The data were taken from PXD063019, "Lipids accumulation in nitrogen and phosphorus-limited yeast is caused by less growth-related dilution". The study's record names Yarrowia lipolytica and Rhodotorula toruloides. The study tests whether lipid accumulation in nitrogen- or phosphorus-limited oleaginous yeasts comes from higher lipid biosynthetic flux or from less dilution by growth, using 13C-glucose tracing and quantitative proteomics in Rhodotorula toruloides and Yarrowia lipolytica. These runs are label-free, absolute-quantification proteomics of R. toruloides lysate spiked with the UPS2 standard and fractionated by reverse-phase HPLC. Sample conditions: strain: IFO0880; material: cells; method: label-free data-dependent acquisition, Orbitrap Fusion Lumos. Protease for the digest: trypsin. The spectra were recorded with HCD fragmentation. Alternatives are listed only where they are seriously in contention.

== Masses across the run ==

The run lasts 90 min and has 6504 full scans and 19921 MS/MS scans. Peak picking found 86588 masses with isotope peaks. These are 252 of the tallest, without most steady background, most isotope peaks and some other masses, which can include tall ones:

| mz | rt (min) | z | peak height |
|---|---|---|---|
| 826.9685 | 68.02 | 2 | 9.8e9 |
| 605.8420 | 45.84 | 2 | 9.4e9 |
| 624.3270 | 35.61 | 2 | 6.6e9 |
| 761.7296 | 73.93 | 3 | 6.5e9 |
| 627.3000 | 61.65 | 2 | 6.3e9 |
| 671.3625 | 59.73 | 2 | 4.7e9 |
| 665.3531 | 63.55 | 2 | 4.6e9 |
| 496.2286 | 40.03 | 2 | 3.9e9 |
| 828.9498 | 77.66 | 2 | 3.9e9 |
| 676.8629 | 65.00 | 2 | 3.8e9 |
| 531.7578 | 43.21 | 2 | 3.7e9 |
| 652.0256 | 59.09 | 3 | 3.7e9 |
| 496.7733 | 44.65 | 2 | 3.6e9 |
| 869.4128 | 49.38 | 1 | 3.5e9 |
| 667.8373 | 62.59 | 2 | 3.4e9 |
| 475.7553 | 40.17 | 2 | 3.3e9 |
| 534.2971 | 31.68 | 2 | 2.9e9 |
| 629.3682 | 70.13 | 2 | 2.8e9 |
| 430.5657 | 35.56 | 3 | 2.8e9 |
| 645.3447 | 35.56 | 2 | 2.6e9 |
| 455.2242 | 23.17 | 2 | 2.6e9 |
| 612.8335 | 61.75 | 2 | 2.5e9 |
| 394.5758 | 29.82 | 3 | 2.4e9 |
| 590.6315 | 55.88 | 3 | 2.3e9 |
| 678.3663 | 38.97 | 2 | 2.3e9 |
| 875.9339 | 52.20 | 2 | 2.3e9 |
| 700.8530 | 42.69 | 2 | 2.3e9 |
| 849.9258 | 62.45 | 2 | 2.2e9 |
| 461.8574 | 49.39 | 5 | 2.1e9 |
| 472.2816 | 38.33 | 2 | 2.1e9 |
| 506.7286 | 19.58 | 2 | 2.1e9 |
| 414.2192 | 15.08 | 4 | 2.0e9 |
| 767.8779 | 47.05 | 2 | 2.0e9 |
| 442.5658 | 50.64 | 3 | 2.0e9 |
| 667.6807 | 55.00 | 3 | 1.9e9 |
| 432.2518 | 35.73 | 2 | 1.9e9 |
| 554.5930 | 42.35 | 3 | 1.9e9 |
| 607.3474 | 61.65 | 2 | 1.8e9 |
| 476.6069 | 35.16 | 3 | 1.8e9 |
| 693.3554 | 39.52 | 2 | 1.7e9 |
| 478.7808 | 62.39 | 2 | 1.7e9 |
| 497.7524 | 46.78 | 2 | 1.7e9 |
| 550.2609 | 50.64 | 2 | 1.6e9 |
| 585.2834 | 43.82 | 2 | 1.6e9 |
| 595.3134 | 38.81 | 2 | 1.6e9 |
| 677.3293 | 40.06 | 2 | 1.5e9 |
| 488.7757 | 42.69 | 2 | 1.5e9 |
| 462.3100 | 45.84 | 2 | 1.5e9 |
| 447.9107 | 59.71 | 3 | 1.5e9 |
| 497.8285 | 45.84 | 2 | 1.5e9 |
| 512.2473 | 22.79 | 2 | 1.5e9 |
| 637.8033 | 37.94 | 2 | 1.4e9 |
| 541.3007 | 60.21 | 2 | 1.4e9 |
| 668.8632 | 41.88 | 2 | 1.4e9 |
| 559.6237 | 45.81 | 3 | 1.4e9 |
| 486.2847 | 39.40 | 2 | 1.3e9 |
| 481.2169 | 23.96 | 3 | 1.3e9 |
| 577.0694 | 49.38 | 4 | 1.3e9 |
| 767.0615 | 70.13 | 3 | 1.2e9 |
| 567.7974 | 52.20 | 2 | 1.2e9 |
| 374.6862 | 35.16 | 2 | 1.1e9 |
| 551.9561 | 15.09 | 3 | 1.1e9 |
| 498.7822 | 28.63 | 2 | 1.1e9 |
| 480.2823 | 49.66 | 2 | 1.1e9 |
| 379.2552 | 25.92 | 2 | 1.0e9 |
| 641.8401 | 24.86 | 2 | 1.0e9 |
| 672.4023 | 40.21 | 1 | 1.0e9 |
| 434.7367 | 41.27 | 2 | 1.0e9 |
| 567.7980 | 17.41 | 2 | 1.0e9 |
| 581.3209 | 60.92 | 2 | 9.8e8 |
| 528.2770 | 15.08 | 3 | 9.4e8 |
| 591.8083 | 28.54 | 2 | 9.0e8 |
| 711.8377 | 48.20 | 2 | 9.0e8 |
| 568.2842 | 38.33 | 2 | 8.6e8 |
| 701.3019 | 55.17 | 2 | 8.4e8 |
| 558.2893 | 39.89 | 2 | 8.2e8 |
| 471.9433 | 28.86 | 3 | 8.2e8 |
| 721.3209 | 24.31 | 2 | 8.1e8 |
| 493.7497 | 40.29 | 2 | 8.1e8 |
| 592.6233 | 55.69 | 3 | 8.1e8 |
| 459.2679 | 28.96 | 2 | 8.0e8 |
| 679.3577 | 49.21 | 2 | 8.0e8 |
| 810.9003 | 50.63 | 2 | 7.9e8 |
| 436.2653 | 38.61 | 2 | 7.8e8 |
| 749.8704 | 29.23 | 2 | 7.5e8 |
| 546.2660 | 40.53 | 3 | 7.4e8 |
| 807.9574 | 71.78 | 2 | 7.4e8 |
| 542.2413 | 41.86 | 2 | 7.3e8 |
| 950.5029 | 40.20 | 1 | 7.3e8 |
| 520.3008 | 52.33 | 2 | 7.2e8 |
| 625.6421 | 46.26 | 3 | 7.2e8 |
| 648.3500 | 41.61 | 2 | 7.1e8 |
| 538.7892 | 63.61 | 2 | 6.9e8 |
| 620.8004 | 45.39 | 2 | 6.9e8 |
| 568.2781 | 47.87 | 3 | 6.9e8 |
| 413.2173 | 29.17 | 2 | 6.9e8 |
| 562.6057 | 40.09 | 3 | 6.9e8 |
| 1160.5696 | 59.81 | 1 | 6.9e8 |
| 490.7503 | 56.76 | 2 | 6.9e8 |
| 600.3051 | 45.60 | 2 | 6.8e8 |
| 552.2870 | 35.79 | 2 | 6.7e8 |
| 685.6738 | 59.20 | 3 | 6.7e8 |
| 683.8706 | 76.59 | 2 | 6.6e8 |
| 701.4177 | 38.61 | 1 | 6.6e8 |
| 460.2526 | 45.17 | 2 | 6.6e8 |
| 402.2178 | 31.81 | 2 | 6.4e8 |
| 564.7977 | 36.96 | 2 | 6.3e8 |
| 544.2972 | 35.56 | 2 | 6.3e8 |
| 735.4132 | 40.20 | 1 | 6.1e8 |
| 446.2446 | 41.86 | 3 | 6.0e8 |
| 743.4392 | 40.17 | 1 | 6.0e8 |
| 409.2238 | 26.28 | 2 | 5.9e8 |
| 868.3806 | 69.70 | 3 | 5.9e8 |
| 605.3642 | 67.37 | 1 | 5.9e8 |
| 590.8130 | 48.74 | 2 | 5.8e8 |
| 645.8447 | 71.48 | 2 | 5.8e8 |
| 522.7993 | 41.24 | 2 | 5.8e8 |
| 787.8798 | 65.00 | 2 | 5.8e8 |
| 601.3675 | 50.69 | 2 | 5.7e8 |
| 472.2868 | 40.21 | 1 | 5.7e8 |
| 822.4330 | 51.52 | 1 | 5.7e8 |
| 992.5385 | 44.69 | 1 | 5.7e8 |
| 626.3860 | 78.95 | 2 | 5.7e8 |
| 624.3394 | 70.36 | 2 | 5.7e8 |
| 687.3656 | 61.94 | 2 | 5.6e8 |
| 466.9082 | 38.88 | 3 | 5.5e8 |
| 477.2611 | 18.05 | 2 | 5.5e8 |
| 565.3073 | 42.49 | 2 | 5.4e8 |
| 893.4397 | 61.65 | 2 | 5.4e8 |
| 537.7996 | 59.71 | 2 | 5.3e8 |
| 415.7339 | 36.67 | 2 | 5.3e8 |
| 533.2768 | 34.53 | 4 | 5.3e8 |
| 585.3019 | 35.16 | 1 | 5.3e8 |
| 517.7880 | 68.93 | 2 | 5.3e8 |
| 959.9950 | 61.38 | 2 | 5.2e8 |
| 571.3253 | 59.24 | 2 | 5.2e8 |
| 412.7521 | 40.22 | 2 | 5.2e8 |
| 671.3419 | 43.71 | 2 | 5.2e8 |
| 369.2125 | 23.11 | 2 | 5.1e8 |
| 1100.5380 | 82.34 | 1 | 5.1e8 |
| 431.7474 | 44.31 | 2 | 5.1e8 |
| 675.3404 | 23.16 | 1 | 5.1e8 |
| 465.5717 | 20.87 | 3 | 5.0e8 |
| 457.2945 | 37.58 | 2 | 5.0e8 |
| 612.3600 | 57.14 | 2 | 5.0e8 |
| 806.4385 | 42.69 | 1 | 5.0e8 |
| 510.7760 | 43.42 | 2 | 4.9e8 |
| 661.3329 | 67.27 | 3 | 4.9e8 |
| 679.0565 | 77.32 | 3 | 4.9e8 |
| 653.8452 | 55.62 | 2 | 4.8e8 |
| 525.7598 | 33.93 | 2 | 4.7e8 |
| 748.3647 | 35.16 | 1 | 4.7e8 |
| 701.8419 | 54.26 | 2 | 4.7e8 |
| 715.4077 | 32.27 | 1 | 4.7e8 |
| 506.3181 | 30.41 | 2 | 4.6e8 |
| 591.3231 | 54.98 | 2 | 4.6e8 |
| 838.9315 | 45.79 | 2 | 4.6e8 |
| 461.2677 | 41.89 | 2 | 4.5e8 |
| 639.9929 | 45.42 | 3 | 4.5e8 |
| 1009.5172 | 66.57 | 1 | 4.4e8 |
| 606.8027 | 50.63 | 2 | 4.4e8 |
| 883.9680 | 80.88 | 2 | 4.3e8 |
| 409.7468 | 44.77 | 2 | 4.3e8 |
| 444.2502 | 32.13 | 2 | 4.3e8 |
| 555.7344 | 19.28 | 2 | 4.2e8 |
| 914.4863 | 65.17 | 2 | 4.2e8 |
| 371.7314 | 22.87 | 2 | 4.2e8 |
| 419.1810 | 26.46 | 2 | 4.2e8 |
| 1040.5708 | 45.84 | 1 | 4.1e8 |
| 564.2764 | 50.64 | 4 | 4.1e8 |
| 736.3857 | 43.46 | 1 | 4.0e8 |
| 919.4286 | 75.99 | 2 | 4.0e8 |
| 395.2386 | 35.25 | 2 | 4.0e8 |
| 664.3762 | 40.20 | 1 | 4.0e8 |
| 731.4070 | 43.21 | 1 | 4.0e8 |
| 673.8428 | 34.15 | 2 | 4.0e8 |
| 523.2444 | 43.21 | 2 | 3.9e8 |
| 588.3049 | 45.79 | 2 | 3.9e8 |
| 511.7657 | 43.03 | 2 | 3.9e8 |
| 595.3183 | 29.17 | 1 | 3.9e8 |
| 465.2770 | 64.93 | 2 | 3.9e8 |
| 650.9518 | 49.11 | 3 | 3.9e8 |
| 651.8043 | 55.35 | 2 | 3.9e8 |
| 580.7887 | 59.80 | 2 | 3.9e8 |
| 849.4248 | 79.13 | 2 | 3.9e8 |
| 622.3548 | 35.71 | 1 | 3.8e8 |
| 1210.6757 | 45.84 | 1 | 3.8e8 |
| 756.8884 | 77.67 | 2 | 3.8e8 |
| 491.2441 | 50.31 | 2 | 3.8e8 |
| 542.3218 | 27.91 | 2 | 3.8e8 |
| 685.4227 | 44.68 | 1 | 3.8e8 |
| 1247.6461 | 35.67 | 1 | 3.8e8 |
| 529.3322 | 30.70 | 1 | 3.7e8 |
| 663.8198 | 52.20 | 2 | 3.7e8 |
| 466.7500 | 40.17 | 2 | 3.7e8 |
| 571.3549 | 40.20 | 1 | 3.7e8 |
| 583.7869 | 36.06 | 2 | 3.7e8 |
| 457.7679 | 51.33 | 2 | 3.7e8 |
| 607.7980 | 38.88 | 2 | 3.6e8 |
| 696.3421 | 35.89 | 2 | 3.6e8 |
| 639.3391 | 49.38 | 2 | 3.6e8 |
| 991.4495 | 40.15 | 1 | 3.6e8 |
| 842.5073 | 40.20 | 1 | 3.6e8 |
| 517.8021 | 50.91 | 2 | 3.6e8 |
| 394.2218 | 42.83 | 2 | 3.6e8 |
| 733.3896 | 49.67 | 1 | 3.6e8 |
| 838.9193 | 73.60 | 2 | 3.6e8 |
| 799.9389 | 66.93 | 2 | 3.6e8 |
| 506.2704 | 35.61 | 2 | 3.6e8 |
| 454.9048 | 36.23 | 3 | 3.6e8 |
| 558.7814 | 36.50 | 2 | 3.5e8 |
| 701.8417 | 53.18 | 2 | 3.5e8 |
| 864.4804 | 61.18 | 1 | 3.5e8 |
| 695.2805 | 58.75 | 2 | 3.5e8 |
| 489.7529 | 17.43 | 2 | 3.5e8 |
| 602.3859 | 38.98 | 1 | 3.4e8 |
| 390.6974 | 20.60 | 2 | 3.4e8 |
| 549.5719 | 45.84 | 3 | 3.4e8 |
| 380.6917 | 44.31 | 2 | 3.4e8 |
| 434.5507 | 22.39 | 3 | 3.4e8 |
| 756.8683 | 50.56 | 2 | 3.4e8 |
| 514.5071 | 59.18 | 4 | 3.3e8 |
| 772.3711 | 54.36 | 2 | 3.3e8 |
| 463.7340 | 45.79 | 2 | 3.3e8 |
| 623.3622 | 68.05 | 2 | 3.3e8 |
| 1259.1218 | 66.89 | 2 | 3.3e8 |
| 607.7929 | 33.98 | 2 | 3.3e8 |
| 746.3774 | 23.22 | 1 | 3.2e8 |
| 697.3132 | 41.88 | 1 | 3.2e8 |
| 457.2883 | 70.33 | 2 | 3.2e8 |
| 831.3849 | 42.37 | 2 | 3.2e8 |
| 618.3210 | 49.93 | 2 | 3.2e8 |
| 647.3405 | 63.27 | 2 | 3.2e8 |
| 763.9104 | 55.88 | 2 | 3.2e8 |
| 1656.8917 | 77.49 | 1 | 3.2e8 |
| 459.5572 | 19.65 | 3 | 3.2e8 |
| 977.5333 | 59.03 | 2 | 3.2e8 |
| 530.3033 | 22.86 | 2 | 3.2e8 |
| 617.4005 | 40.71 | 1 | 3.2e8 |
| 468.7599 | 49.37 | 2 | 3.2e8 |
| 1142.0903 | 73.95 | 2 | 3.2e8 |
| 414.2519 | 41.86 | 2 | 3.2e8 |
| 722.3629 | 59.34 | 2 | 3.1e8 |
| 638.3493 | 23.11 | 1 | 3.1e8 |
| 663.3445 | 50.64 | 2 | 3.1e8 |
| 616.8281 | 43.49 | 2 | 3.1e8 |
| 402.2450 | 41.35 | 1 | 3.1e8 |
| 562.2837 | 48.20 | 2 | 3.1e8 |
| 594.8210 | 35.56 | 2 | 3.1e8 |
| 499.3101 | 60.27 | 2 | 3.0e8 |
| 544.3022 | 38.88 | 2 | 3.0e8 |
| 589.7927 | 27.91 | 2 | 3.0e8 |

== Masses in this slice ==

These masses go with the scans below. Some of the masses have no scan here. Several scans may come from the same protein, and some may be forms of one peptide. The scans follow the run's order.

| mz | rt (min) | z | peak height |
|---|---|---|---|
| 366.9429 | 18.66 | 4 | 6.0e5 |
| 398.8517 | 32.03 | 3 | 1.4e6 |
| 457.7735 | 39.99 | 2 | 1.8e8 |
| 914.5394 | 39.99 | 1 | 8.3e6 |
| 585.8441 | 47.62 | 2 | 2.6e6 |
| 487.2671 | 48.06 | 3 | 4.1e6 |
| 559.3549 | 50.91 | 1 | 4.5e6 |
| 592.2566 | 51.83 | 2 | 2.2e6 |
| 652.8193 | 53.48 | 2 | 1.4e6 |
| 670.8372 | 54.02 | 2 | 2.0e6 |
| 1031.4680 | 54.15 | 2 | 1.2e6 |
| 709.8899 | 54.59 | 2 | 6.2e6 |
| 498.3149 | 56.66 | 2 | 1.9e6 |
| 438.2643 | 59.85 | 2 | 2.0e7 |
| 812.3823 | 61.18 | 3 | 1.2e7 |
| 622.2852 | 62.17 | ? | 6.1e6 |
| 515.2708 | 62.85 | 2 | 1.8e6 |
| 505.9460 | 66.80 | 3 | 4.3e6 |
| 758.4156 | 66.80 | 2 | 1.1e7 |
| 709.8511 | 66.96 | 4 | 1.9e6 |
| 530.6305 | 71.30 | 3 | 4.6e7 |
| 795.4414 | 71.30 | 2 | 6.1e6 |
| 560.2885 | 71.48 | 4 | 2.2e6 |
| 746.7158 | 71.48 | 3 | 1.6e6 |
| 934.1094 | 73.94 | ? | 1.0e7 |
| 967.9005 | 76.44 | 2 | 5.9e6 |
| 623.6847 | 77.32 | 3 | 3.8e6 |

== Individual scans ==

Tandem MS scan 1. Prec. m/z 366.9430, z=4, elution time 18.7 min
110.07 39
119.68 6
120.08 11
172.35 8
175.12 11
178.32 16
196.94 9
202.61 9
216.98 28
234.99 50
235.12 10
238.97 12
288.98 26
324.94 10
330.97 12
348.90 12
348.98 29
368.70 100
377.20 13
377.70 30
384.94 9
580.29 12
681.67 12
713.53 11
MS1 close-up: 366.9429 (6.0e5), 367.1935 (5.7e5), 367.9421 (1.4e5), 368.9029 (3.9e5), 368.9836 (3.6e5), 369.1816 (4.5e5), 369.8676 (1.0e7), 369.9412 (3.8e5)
Explained peaks: none
What it could be: unidentified

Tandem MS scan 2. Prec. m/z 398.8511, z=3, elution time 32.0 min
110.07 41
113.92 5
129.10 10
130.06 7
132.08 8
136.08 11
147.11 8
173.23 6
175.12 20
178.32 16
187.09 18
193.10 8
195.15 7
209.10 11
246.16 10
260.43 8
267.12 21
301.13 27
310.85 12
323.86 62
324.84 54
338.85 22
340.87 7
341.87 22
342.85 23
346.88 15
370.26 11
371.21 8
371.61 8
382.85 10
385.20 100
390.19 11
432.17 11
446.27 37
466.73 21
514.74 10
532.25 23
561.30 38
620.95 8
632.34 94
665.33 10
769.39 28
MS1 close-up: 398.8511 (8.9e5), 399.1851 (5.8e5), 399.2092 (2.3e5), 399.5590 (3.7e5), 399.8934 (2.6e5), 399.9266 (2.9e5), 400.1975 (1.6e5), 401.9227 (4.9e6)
Explained peaks:
* 175.12 = y1
* 246.16 = y2
* 446.27 = y4
* 561.30 = y5
* 632.34 = y6
* 769.39 = y7
* 385.20 = y7^2
* 466.73 = y8^2
* 532.25 = y9^2
* 209.10 = int. HA
* 301.13 = int. YH
* 432.17 = int. MYH
* 110.07 = immonium H
* 136.08 = immonium Y
What it could be:
1. MMYHADSLAR: almost certain
Source protein: Chitobiosyldiphosphodolichol beta-mannosyltransferase (FGENESH: predicted gene_6.166, A0A0K3CEN2)

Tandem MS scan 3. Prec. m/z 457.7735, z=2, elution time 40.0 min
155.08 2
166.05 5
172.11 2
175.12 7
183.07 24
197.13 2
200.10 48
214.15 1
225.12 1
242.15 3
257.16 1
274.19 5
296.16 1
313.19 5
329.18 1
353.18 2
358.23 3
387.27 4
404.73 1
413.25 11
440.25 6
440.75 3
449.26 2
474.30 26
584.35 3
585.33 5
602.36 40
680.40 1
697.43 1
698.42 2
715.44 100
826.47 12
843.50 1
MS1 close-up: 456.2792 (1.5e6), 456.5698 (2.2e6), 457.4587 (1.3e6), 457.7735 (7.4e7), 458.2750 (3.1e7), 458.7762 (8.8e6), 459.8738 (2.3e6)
Explained peaks:
* 175.12 = y1
* 274.19 = y2
* 387.27 = y3
* 474.30 = y4
* 602.36 = y5
* 715.44 = y6
* 358.23 = y6^2
* 843.50 = y7
* 200.10 = b2
* 313.19 = b3
* 257.16 = y2-NH3
* 584.35 = y5-H2O
* 585.33 = y5-NH3
* 697.43 = y6-H2O
* 698.42 = y6-NH3
* 826.47 = y7-NH3
* 413.25 = y7-H2O^2
* 183.07 = b2-NH3
* 296.16 = b3-NH3
* 172.11 = a2
* 449.26 = p-NH3^2
* 214.15 = int. QL-CO
* 242.15 = int. QL
* 329.18 = int. LQS
What it could be:
1. AQLQSLVR: almost certain
Source protein: HTH APSES-type domain-containing protein (AAT19DRAFT_16372, A0A2T0A356)

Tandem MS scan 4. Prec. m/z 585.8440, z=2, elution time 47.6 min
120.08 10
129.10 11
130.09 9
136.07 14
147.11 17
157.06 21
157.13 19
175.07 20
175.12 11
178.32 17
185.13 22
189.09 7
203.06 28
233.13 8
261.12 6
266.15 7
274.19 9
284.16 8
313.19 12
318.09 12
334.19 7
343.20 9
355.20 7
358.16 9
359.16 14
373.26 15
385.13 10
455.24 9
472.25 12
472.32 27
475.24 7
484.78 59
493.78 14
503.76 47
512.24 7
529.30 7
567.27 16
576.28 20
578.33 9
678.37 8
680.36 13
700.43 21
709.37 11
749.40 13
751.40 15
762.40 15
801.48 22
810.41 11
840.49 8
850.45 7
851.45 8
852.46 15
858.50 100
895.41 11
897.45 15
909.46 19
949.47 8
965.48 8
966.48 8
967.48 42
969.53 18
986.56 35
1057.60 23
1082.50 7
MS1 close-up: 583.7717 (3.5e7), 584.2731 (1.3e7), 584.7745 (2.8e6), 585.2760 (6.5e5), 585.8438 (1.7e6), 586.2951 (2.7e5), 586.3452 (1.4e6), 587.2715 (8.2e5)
Explained peaks:
* 175.12 = y1
* 274.19 = y2
* 373.26 = y3
* 472.32 = y4
* 700.43 = y6
* 801.48 = y7
* 858.50 = y8
* 986.56 = y9
* 493.78 = y9^2
* 1057.60 = y10
* 529.30 = y10^2
* 185.13 = b2
* 313.19 = b3
* 840.49 = y8-H2O
* 969.53 = y9-NH3
* 484.78 = y9-H2O^2
* 157.13 = a2
What it could be:
1. IAQGTDIVVVR: almost certain
Source protein: 3-isopropylmalate dehydrogenase (FGENESH: predicted gene_5.120, A0A0K3CAD4)

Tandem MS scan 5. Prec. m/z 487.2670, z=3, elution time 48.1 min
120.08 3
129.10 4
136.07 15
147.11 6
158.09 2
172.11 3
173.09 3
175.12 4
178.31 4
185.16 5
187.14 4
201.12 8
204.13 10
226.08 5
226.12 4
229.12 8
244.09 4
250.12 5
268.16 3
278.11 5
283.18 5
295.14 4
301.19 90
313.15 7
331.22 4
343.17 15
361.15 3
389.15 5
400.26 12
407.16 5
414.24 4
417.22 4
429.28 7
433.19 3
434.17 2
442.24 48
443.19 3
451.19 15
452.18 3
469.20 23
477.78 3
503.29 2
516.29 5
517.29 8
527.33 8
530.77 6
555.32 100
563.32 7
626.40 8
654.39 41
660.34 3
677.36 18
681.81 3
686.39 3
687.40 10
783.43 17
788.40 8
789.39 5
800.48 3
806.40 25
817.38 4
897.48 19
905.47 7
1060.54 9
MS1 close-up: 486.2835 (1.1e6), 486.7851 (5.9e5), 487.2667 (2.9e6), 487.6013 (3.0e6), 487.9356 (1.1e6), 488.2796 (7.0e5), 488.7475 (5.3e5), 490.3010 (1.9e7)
Explained peaks:
* 147.11 = y1
* 204.13 = y2
* 301.19 = y3
* 400.26 = y4
* 563.32 = y5
* 677.36 = y6
* 806.40 = y7
* 905.47 = y8
* 343.17 = b3
* 442.24 = b4
* 555.32 = b5
* 654.39 = b6
* 783.43 = b7
* 897.48 = b8
* 1060.54 = b9
* 530.77 = b9^2
* 129.10 = y1-H2O
* 283.18 = y3-H2O
* 414.24 = a4
* 527.33 = a5
* 626.40 = a6
* 201.12 = int. VE-CO
* 226.08 = int. EN-H2O
* 229.12 = int. VE
* 244.09 = int. EN
* 250.12 = int. NY-CO
* 278.11 = int. NY
* 389.15 = int. ENY-H2O
* 407.16 = int. ENY
* 136.07 = immonium Y
What it could be:
1. RADVLVENYVPGK: almost certain
Source protein: CAIB/BAIF family enzyme (AAT19DRAFT_9923, A0A2T0A1B5)

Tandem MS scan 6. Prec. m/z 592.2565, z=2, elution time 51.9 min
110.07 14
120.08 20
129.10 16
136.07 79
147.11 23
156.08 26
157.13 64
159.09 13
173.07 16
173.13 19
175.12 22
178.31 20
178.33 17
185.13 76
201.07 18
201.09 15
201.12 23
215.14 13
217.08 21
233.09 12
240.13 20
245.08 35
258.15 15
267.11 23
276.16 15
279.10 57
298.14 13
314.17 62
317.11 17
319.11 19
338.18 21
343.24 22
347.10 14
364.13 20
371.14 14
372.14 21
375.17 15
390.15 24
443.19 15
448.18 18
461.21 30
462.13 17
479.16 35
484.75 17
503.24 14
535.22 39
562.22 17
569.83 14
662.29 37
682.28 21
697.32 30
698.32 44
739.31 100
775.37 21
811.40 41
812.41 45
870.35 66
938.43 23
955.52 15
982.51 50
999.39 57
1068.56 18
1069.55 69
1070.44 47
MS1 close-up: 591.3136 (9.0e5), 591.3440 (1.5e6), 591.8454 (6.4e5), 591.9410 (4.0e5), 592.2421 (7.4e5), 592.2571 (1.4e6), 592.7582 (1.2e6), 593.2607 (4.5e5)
Explained peaks:
* 156.08 = y1
* 448.18 = y3
* 535.22 = y4
* 682.28 = y5
* 739.31 = y6
* 870.35 = y7
* 999.39 = y8
* 1070.44 = y9
* 185.13 = b2
* 314.17 = b3
* 267.11 = y2-H2O
* 157.13 = a2
* 110.07 = immonium H
* 120.08 = immonium F
* 136.07 = immonium Y
What it could be:
1. LAEMGFSYEH: almost certain
Source protein: CAIB/BAIF family enzyme (AAT19DRAFT_9923, A0A2T0A1B5)

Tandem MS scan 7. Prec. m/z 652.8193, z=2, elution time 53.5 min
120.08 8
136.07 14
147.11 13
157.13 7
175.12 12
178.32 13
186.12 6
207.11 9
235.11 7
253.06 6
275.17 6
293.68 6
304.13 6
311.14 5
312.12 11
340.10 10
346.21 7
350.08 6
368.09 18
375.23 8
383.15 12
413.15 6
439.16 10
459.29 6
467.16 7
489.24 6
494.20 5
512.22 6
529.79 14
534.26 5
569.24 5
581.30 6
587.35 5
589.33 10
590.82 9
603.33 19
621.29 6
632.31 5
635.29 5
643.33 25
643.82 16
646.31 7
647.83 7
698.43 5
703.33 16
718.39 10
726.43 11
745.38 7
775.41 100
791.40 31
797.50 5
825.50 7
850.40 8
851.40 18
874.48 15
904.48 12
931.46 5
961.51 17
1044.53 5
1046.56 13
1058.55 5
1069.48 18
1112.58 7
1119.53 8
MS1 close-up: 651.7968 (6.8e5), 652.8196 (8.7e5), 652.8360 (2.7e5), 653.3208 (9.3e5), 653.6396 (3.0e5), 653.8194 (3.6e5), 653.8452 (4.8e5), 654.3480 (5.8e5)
Explained peaks:
* 147.11 = y1
* 275.17 = y3
* 346.21 = y4
* 459.29 = y5
* 587.35 = y6
* 791.40 = y8
* 413.15 = b3
* 512.22 = b4
* 569.24 = b5
* 494.20 = b4-H2O
What it could be:
1. C(+125.05)PSVGM(+15.99)QLAGAK picked at isotope +2: more likely than not
2. C(+125.05)P(+15.99)SVGMQLAGAK picked at isotope +2: less likely
Positional isomers that this scan does not fully resolve.
Source protein: Glutathione synthetase (AAT19DRAFT_9929, A0A2T0A1D6)

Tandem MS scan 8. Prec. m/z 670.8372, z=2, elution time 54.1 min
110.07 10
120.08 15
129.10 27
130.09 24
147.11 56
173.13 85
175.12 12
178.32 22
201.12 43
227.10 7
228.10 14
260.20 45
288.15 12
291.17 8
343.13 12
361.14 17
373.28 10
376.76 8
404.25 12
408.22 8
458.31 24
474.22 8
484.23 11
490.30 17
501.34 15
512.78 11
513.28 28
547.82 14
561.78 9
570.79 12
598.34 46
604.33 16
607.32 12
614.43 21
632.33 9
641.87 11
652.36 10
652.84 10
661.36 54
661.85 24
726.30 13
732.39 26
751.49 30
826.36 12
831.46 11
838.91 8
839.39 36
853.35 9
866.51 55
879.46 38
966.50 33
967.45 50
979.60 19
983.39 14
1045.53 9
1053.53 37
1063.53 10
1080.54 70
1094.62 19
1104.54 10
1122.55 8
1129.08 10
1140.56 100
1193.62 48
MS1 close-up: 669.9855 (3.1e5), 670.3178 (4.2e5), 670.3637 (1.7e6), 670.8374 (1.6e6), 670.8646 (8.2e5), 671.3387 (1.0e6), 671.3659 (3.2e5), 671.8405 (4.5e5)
Explained peaks:
* 147.11 = y1
* 291.17 = y3
* 404.25 = y4
* 604.33 = y6
* 732.39 = y7
* 879.46 = y8
* 966.50 = y9
* 1053.53 = y10
* 1140.56 = y11
* 570.79 = y11^2
* 201.12 = b2
* 288.15 = b3
* 129.10 = y1-H2O
* 130.09 = y1-NH3
* 1122.55 = y11-H2O
* 561.78 = y11-H2O^2
* 173.13 = a2
* 120.08 = immonium F
What it could be:
1. SLSSSFQAELGSK: almost certain
Source protein: HTH APSES-type domain-containing protein (AAT19DRAFT_16372, A0A2T0A356)

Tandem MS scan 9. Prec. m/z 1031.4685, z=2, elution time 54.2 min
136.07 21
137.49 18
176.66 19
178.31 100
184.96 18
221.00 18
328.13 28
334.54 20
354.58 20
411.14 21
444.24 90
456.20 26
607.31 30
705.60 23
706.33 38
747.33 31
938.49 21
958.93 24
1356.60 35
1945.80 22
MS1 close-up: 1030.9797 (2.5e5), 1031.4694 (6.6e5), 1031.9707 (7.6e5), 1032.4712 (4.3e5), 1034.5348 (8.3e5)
Explained peaks:
* 444.24 = y4
* 607.31 = y5
* 1356.60 = y13
* 747.33 = y14^2
* 328.13 = b2
* 706.33 = b5
* 136.07 = immonium Y
What it could be:
1. C(+125.05)VQIHGGAGYNTEYPAEK: highly likely
Source protein: Medium-chain specific acyl-CoA dehydrogenase, mitochondrial (RHTO0S_14e01926g, A0A061BBI1)

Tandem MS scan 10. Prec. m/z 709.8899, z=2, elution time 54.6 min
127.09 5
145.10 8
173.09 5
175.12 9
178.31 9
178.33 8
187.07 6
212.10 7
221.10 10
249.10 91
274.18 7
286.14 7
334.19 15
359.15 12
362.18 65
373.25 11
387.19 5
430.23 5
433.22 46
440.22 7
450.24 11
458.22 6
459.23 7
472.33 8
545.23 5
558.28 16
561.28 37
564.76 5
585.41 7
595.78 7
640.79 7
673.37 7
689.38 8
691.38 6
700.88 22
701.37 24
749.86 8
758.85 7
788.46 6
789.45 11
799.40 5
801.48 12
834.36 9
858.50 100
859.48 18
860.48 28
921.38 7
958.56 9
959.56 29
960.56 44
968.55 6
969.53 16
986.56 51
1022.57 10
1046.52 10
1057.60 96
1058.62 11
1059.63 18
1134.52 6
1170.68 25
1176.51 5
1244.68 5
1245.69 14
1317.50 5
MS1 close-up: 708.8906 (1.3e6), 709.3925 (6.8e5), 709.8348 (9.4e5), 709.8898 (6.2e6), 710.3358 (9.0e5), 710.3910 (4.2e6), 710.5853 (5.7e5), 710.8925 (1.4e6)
Relative to scan 4, this peptide measures about 248.09 Da heavier. Shared peaks include scan 4's y1, y2, y3, y4, y7, y8, y9 and y10. Moved by the same mass: that scan's b2 to 433.22 (b4 here), b3 to 561.28 (b5 here).
Explained peaks:
* 175.12 = y1
* 274.18 = y2
* 373.25 = y3
* 472.33 = y4
* 585.41 = y5
* 801.48 = y7
* 858.50 = y8
* 986.56 = y9
* 1057.60 = y10
* 1170.68 = y11
* 249.10 = b2
* 362.18 = b3
* 433.22 = b4
* 561.28 = b5
* 834.36 = b8
* 1046.52 = b10
* 1244.68 = b12
* 968.55 = y9-H2O
* 969.53 = y9-NH3
* 221.10 = a2
* 334.19 = a3
* 700.88 = p-H2O^2
* 701.37 = p-NH3^2
* 450.24 = int. HIAQ
What it could be:
1. (-18.01)-EHIAQGTDIVVVR: more likely than not
Source protein: 3-isopropylmalate dehydrogenase (FGENESH: predicted gene_5.120, A0A0K3CAD4), if the peptide is right

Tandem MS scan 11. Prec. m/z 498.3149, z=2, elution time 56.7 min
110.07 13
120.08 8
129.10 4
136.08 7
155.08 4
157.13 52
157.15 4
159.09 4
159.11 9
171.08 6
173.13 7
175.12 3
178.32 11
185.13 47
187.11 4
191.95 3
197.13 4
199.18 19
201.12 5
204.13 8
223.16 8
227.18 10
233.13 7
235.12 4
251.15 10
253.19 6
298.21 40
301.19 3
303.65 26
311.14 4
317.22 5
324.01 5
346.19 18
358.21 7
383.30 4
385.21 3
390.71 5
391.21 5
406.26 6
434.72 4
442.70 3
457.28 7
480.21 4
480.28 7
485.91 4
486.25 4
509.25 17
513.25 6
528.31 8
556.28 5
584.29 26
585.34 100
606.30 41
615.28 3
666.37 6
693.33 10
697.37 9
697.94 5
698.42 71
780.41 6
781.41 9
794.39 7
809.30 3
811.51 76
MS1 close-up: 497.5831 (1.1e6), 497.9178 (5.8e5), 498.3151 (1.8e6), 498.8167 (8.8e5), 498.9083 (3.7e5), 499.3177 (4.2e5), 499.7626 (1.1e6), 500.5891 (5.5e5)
Explained peaks:
* 301.19 = y3
* 358.21 = y4
* 457.28 = y5
* 528.31 = y6
* 585.34 = y7
* 698.42 = y8
* 811.51 = y9
* 406.26 = y9^2
* 185.13 = b2
* 298.21 = b3
* 129.10 = y1-H2O
* 157.13 = a2
* 155.08 = int. GP
* 199.18 = int. IL-CO
* 227.18 = int. IL
What it could be:
1. AILLGAVGGPK: almost certain
Source protein: 3-isopropylmalate dehydrogenase (FGENESH: predicted gene_5.120, A0A0K3CAD4)

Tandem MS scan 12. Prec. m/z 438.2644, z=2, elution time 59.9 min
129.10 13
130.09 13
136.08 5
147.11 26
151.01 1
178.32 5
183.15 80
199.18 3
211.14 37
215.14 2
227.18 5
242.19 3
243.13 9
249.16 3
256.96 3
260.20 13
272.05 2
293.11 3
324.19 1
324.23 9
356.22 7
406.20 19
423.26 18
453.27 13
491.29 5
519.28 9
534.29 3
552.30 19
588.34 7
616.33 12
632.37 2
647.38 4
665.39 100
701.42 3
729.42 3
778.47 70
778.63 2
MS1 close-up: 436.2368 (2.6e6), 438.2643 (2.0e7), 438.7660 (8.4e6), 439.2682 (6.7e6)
Explained peaks:
* 147.11 = y1
* 260.20 = y2
* 423.26 = y3
* 552.30 = y4
* 665.39 = y5
* 778.47 = y6
* 211.14 = b2
* 324.23 = b3
* 453.27 = b4
* 616.33 = b5
* 729.42 = b6
* 129.10 = y1-H2O
* 130.09 = y1-NH3
* 242.19 = y2-H2O
* 534.29 = y4-H2O
* 647.38 = y5-H2O
* 324.19 = y5-H2O^2
* 183.15 = a2
* 588.34 = a5
* 701.42 = a6
* 199.18 = int. LL-CO
* 215.14 = int. LE-CO
* 227.18 = int. LL
* 243.13 = int. LE
* 293.11 = int. EY
* 356.22 = int. LLE
* 406.20 = int. LEY
* 519.28 = int. LLEY
* 136.08 = immonium Y
What it could be:
1. PLLEYLK: almost certain
Source protein: RNA helicase (Rt10032_c23g6650, A0A511KQL0)

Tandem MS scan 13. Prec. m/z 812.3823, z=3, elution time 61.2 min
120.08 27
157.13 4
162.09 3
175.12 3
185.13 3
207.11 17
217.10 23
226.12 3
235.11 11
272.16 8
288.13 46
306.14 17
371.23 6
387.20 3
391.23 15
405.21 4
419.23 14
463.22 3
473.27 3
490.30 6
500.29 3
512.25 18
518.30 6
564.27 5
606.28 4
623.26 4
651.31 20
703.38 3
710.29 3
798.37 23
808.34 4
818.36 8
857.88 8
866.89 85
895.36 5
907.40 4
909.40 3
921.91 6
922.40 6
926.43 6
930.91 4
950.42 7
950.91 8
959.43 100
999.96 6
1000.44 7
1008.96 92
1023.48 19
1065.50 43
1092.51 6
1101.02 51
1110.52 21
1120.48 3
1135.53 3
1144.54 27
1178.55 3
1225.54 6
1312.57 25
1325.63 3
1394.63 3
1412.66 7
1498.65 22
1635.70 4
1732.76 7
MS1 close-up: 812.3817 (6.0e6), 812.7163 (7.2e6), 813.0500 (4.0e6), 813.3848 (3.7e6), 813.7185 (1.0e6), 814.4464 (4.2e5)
Explained peaks:
* 175.12 = y1
* 463.22 = y4
* 564.27 = y5
* 651.31 = y6
* 798.37 = y7
* 926.43 = y8
* 1023.48 = y9
* 512.25 = y9^2
* 1110.52 = y10
* 1225.54 = y11
* 1312.57 = y12
* 1498.65 = y13
* 1635.70 = y14
* 818.36 = y14^2
* 1732.76 = y15
* 866.89 = y15^2
* 930.91 = y16^2
* 959.43 = y17^2
* 1008.96 = y18^2
* 1065.50 = y19^2
* 1101.02 = y20^2
* 1144.54 = y21^2
* 306.14 = b3
* 419.23 = b4
* 518.30 = b5
* 703.38 = b7
* 1325.63 = b12
* 1412.66 = b13
* 909.40 = y8-NH3
* 1092.51 = y10-H2O
* 857.88 = y15-H2O^2
* 921.91 = y16-H2O^2
* 922.40 = y16-NH3^2
* 950.42 = y17-H2O^2
* 950.91 = y17-NH3^2
* 999.96 = y18-H2O^2
* 1000.44 = y18-NH3^2
* 1135.53 = y21-H2O^2
* 217.10 = b2-H2O
* 288.13 = b3-H2O
* 500.29 = b5-H2O
* 207.11 = a2
* 391.23 = a4
* 490.30 = a5
* 157.13 = int. AL-CO
* 185.13 = int. AL
* 226.12 = int. QP
* 272.16 = int. SAL
* 371.23 = int. SALV
* 623.26 = int. PHWSD
* 710.29 = int. PHWSDS
* 120.08 = immonium F
What it could be:
1. FSALVGQPHWSDSPQFSTNSSR: almost certain
Source protein: CAIB/BAIF family enzyme (AAT19DRAFT_9923, A0A2T0A1B5)

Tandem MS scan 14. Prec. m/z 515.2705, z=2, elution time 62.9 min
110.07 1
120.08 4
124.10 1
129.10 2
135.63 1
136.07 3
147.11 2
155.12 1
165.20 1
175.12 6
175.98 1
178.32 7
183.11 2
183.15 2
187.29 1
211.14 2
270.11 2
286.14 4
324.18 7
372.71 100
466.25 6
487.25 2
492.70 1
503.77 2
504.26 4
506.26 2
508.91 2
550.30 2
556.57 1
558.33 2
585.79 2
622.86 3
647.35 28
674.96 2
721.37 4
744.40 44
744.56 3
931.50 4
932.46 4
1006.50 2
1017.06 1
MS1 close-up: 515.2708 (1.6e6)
Explained peaks:
* 175.12 = y1
* 550.30 = y4
* 647.35 = y5
* 324.18 = y5^2
* 744.40 = y6
* 372.71 = y6^2
* 286.14 = b3
* 506.26 = p-H2O^2
* 183.15 = int. IP-CO
* 211.14 = int. IP
* 120.08 = immonium F
What it could be:
1. GDIPPFLDR: highly likely
Source protein: Glutathione synthetase (AAT19DRAFT_9929, A0A2T0A1D6)

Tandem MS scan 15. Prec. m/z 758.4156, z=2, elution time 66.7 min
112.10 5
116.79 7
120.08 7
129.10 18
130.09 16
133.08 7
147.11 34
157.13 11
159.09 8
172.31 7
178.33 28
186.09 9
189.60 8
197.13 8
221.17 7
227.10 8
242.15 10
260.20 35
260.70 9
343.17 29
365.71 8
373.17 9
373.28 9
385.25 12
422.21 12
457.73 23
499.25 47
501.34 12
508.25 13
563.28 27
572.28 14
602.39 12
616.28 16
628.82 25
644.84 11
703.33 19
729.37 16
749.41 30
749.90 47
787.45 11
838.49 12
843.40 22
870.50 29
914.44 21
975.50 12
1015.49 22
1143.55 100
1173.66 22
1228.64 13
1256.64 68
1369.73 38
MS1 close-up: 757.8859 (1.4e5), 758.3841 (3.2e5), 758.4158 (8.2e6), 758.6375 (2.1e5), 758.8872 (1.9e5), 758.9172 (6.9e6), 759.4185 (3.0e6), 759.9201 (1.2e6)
Explained peaks:
* 147.11 = y1
* 260.20 = y2
* 373.28 = y3
* 501.34 = y4
* 602.39 = y5
* 1173.66 = y10
* 644.84 = y11^2
* 343.17 = b3
* 616.28 = b5
* 729.37 = b6
* 843.40 = b7
* 422.21 = b7^2
* 914.44 = b8
* 457.73 = b8^2
* 1015.49 = b9
* 508.25 = b9^2
* 1143.55 = b10
* 572.28 = b10^2
* 1256.64 = b11
* 628.82 = b11^2
* 1369.73 = b12
* 129.10 = y1-H2O
* 130.09 = y1-NH3
* 499.25 = b9-H2O^2
* 563.28 = b10-H2O^2
* 1228.64 = a11
* 749.41 = p-H2O^2
* 749.90 = p-NH3^2
* 186.09 = int. NA
* 242.15 = int. QI
* 159.09 = immonium W
What it could be:
1. RADSWLNATQILK: almost certain
Source protein: HTH APSES-type domain-containing protein (AAT19DRAFT_16372, A0A2T0A356)

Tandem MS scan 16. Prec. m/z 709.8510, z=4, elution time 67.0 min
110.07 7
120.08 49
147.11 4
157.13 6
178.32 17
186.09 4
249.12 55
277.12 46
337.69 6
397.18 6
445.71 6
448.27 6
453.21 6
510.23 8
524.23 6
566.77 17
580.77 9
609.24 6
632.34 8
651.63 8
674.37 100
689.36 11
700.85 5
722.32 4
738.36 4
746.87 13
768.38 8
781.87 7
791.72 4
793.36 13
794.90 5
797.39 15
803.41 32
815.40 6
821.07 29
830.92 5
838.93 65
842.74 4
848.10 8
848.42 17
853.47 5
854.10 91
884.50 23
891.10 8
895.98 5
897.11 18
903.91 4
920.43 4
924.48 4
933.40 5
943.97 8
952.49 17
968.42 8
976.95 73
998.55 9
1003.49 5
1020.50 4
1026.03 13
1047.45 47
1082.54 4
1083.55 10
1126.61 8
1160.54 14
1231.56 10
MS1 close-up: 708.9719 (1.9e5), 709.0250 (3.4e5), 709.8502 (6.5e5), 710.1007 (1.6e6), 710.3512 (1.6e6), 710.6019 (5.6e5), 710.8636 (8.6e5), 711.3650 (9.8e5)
Explained peaks:
* 147.11 = y1
* 448.27 = y4
* 674.37 = y6
* 337.69 = y6^2
* 884.50 = y8
* 998.55 = y9
* 1126.61 = y10
* 632.34 = y11^2
* 689.36 = y12^2
* 746.87 = y13^2
* 803.41 = y14^2
* 838.93 = y15^2
* 952.49 = y18^2
* 1026.03 = y19^2
* 1083.55 = y20^2
* 768.38 = y21^3
* 797.39 = y22^3
* 821.07 = y23^3
* 854.10 = y24^3
* 897.11 = y25^3
* 277.12 = b2
* 933.40 = b8
* 1047.45 = b10
* 524.23 = b10^2
* 1160.54 = b11
* 580.77 = b11^2
* 1231.56 = b12
* 976.95 = b18^2
* 651.63 = b18^3
* 738.36 = y13-NH3^2
* 794.90 = y14-NH3^2
* 968.42 = b18-NH3^2
* 249.12 = a2
* 110.07 = immonium H
* 120.08 = immonium F
What it could be:
1. FEVASHDFGGIAIDNHQNPLPESTLK: almost certain
Source protein: 3-isopropylmalate dehydrogenase (FGENESH: predicted gene_5.120, A0A0K3CAD4)

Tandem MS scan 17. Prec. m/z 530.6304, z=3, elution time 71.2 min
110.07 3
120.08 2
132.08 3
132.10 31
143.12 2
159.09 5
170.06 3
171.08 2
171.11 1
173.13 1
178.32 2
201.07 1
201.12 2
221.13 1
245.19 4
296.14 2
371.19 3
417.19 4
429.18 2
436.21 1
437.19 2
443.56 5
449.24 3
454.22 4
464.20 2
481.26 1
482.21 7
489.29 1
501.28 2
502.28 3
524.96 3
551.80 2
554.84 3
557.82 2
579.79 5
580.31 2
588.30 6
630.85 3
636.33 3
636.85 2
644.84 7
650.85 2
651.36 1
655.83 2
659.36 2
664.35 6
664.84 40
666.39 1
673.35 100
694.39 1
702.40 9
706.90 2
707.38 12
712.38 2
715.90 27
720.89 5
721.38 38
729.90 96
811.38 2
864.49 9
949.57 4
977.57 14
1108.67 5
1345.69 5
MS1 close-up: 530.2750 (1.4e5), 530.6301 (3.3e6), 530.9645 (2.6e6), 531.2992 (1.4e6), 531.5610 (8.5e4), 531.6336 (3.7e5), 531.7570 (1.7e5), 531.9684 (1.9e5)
Explained peaks:
* 132.10 = y1
* 245.19 = y2
* 1108.67 = y10
* 554.84 = y10^2
* 702.40 = y13^2
* 482.21 = b4
* 588.30 = b10^2
* 644.84 = b11^2
* 1345.69 = b12
* 673.35 = b12^2
* 729.90 = b13^2
* 464.20 = b4-H2O
* 579.79 = b10-NH3^2
* 636.33 = b11-NH3^2
* 664.35 = b12-H2O^2
* 664.84 = b12-NH3^2
* 720.89 = b13-H2O^2
* 721.38 = b13-NH3^2
* 454.22 = a4
* 524.96 = p-NH3^3
* 143.12 = int. IG-CO
* 171.11 = int. IG
* 296.14 = int. GTH
* 694.39 = int. PTLRPE
* 110.07 = immonium H
* 159.09 = immonium W
What it could be:
1. WGTHPTLRPEIGLL: highly likely
Source protein: 3-isopropylmalate dehydrogenase (FGENESH: predicted gene_5.120, A0A0K3CAD4)

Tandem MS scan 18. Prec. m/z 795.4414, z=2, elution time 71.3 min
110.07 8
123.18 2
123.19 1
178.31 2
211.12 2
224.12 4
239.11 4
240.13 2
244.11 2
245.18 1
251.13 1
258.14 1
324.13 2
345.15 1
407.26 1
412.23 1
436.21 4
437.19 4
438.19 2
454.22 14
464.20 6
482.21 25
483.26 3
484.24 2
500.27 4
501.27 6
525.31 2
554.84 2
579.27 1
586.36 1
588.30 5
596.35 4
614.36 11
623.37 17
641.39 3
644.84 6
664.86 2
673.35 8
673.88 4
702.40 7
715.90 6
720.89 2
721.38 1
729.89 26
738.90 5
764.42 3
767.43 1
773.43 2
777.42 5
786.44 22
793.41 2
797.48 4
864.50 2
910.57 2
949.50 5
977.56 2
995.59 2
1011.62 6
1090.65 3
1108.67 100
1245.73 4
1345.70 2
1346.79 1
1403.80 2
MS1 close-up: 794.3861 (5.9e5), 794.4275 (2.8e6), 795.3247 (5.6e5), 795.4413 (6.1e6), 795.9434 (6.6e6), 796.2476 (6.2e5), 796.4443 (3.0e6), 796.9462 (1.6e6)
Same neutral mass as scan 17, in a different charge state and at about the same time. The peaks in common include scan 17's b11^2, b12, b12^2, b13^2, y2, y10, y10^2 and y13^2.
Explained peaks:
* 245.18 = y2
* 641.39 = y6
* 797.48 = y7
* 910.57 = y8
* 1011.62 = y9
* 1108.67 = y10
* 554.84 = y10^2
* 1245.73 = y11
* 623.37 = y11^2
* 1346.79 = y12
* 673.88 = y12^2
* 1403.80 = y13
* 702.40 = y13^2
* 244.11 = b2
* 345.15 = b3
* 482.21 = b4
* 579.27 = b5
* 793.41 = b7
* 949.50 = b8
* 588.30 = b10^2
* 644.84 = b11^2
* 1345.70 = b12
* 673.35 = b12^2
* 729.89 = b13^2
* 1090.65 = y10-H2O
* 614.36 = y11-H2O^2
* 464.20 = b4-H2O
* 720.89 = b13-H2O^2
* 721.38 = b13-NH3^2
* 454.22 = a4
* 786.44 = p-H2O^2
* 211.12 = int. TH-CO
* 239.11 = int. TH
* 110.07 = immonium H
What it could be:
1. WGTHPTLRPEIGLL: almost certain
Source protein: 3-isopropylmalate dehydrogenase (FGENESH: predicted gene_5.120, A0A0K3CAD4)

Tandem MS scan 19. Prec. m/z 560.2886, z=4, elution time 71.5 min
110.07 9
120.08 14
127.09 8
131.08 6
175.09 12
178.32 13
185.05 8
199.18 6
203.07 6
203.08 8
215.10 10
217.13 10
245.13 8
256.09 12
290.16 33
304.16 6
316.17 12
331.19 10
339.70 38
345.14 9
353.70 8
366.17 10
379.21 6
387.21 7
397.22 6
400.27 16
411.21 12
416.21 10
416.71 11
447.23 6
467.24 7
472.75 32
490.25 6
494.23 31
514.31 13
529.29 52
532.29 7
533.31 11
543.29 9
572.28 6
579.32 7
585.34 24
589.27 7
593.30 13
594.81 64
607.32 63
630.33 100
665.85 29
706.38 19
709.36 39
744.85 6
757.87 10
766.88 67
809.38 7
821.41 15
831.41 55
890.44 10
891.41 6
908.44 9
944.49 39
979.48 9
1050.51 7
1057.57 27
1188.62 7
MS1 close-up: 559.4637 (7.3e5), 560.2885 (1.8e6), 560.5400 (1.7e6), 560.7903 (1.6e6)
Explained peaks:
* 400.27 = y3
* 514.31 = y4
* 585.34 = y5
* 366.17 = b3
* 494.23 = b4
* 607.32 = b5
* 304.16 = b5^2
* 706.38 = b6
* 353.70 = b6^2
* 821.41 = b7
* 411.21 = b7^2
* 908.44 = b8
* 979.48 = b9
* 490.25 = b9^2
* 1050.51 = b10
* 890.44 = b8-H2O
* 891.41 = b8-NH3
* 579.32 = a5
* 345.14 = int. DSAA
* 110.07 = immonium H
What it could be:
1. LDHQLVDSAAM(+15.99)LIC(+125.05)ANPRK picked at isotope +2: almost certain
Source protein: 3-isopropylmalate dehydrogenase (FGENESH: predicted gene_5.120, A0A0K3CAD4)

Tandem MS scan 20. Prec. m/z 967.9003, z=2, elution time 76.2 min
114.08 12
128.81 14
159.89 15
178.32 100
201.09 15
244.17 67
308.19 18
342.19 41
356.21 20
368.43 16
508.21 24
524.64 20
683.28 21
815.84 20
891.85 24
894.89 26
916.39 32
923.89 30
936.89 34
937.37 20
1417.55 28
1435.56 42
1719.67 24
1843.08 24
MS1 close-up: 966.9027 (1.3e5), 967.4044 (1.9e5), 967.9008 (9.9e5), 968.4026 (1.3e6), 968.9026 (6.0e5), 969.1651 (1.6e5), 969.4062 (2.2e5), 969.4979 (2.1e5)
Explained peaks: none
What it could be: unknown

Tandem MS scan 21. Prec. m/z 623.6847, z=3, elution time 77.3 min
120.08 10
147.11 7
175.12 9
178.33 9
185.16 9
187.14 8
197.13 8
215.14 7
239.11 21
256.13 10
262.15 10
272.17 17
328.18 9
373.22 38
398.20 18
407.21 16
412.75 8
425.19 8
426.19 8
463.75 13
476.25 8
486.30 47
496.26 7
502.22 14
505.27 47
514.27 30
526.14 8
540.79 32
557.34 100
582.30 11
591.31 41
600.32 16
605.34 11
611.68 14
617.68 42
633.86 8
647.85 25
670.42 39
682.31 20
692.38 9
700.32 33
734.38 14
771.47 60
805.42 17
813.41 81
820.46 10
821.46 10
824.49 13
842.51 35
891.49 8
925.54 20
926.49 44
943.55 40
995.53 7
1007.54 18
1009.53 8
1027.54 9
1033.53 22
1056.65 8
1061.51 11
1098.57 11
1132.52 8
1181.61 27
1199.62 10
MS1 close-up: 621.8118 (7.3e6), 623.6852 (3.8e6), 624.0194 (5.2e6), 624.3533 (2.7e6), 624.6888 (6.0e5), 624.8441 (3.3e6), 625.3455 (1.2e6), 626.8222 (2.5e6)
Explained peaks:
* 175.12 = y1
* 272.17 = y2
* 373.22 = y3
* 486.30 = y4
* 557.34 = y5
* 670.42 = y6
* 771.47 = y7
* 842.51 = y8
* 943.55 = y9
* 1056.65 = y10
* 502.22 = b4
* 700.32 = b6
* 813.41 = b7
* 407.21 = b7^2
* 926.49 = b8
* 463.75 = b8^2
* 1027.54 = b9
* 514.27 = b9^2
* 1098.57 = b10
* 1199.62 = b11
* 600.32 = b11^2
* 692.38 = b13^2
* 824.49 = y8-H2O
* 412.75 = y8-H2O^2
* 925.54 = y9-H2O
* 682.31 = b6-H2O
* 398.20 = b7-H2O^2
* 1009.53 = b9-H2O
* 505.27 = b9-H2O^2
* 540.79 = b10-H2O^2
* 1181.61 = b11-H2O
* 591.31 = b11-H2O^2
* 647.85 = b12-H2O^2
* 617.68 = p-H2O^3
* 187.14 = int. TI-CO
* 197.13 = int. TI-H2O
* 215.14 = int. TI
What it could be:
1. ERTDPTILTATLALTPR: almost certain
Source protein: Pre-rRNA-processing protein RIX1 (FGENESH: predicted gene_8.306, A0A0K3CJB4)

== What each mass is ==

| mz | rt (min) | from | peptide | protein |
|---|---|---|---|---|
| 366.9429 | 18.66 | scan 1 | unknown | - |
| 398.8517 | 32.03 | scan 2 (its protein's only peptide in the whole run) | MMYHADSLAR | Chitobiosyldiphosphodolichol beta-mannosyltransferase (A0A0K3CEN2) (rests on one peptide) |
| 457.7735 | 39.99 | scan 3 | AQLQSLVR | HTH APSES-type domain-containing protein (A0A2T0A356) |
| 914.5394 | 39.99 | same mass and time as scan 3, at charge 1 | AQLQSLVR | HTH APSES-type domain-containing protein (A0A2T0A356) |
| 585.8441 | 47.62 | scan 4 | IAQGTDIVVVR | 3-isopropylmalate dehydrogenase (A0A0K3CAD4) |
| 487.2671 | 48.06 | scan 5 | RADVLVENYVPGK | CAIB/BAIF family enzyme (A0A2T0A1B5) |
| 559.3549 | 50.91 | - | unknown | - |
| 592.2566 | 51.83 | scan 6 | LAEMGFSYEH | CAIB/BAIF family enzyme (A0A2T0A1B5) |
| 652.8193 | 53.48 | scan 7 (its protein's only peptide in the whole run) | C(+125.05)PSVGM(+15.99)QLAGAK picked at isotope +2 (site uncertain) | Glutathione synthetase (A0A2T0A1D6) (rests on one peptide) |
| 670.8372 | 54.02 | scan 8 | SLSSSFQAELGSK | HTH APSES-type domain-containing protein (A0A2T0A356) |
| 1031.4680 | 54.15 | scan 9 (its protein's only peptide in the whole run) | C(+125.05)VQIHGGAGYNTEYPAEK | Medium-chain specific acyl-CoA dehydrogenase, mitochondrial (A0A061BBI1) (rests on one peptide) |
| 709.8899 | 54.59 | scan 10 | (-18.01)-EHIAQGTDIVVVR (uncertain) | 3-isopropylmalate dehydrogenase (A0A0K3CAD4), if the peptide is right |
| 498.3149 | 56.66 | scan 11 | AILLGAVGGPK | 3-isopropylmalate dehydrogenase (A0A0K3CAD4) |
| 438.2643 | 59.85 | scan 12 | PLLEYLK | RNA helicase (A0A511KQL0) |
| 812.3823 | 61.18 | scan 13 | FSALVGQPHWSDSPQFSTNSSR | CAIB/BAIF family enzyme (A0A2T0A1B5) |
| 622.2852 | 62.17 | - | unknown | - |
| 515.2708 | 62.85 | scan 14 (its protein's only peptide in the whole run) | GDIPPFLDR | Glutathione synthetase (A0A2T0A1D6) (rests on one peptide) |
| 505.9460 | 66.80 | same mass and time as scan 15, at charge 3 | RADSWLNATQILK | HTH APSES-type domain-containing protein (A0A2T0A356) |
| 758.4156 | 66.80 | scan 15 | RADSWLNATQILK | HTH APSES-type domain-containing protein (A0A2T0A356) |
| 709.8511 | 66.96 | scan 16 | FEVASHDFGGIAIDNHQNPLPESTLK | 3-isopropylmalate dehydrogenase (A0A0K3CAD4) |
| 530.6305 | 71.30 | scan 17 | WGTHPTLRPEIGLL | 3-isopropylmalate dehydrogenase (A0A0K3CAD4) |
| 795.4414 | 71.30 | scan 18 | WGTHPTLRPEIGLL | 3-isopropylmalate dehydrogenase (A0A0K3CAD4) |
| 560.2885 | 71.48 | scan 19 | LDHQLVDSAAM(+15.99)LIC(+125.05)ANPRK picked at isotope +2 | 3-isopropylmalate dehydrogenase (A0A0K3CAD4) |
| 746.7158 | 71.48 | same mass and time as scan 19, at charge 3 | LDHQLVDSAAM(+15.99)LIC(+125.05)ANPRK picked at isotope +2 | 3-isopropylmalate dehydrogenase (A0A0K3CAD4) |
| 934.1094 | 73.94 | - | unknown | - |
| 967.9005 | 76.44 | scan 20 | unknown | - |
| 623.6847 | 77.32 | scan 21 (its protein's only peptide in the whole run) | ERTDPTILTATLALTPR | Pre-rRNA-processing protein RIX1 (A0A0K3CJB4) (rests on one peptide) |

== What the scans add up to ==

- Scans 3, 8 and 15: 3 peptides of HTH APSES-type domain-containing protein (AAT19DRAFT_16372, A0A2T0A356). These scans cover residues 12-24, 495-507 and 516-523 of its 778 residues.
- Scans 4, 11, 16, 17, 18 and 19: 5 peptides of 3-isopropylmalate dehydrogenase (FGENESH: predicted gene_5.120, A0A0K3CAD4). These scans cover residues 36-61, 68-92, 124-134 and 223-241 of its 378 residues. Scan 10 may belong here too.
- Scans 5, 6 and 13: 3 peptides of CAIB/BAIF family enzyme (AAT19DRAFT_9923, A0A2T0A1B5). These scans cover residues 144-166 and 313-334 of its 450 residues.
- Scans 7 and 14: 2 peptides of Glutathione synthetase (AAT19DRAFT_9929, A0A2T0A1D6). These scans cover residues 313-324 and 396-404 of its 527 residues.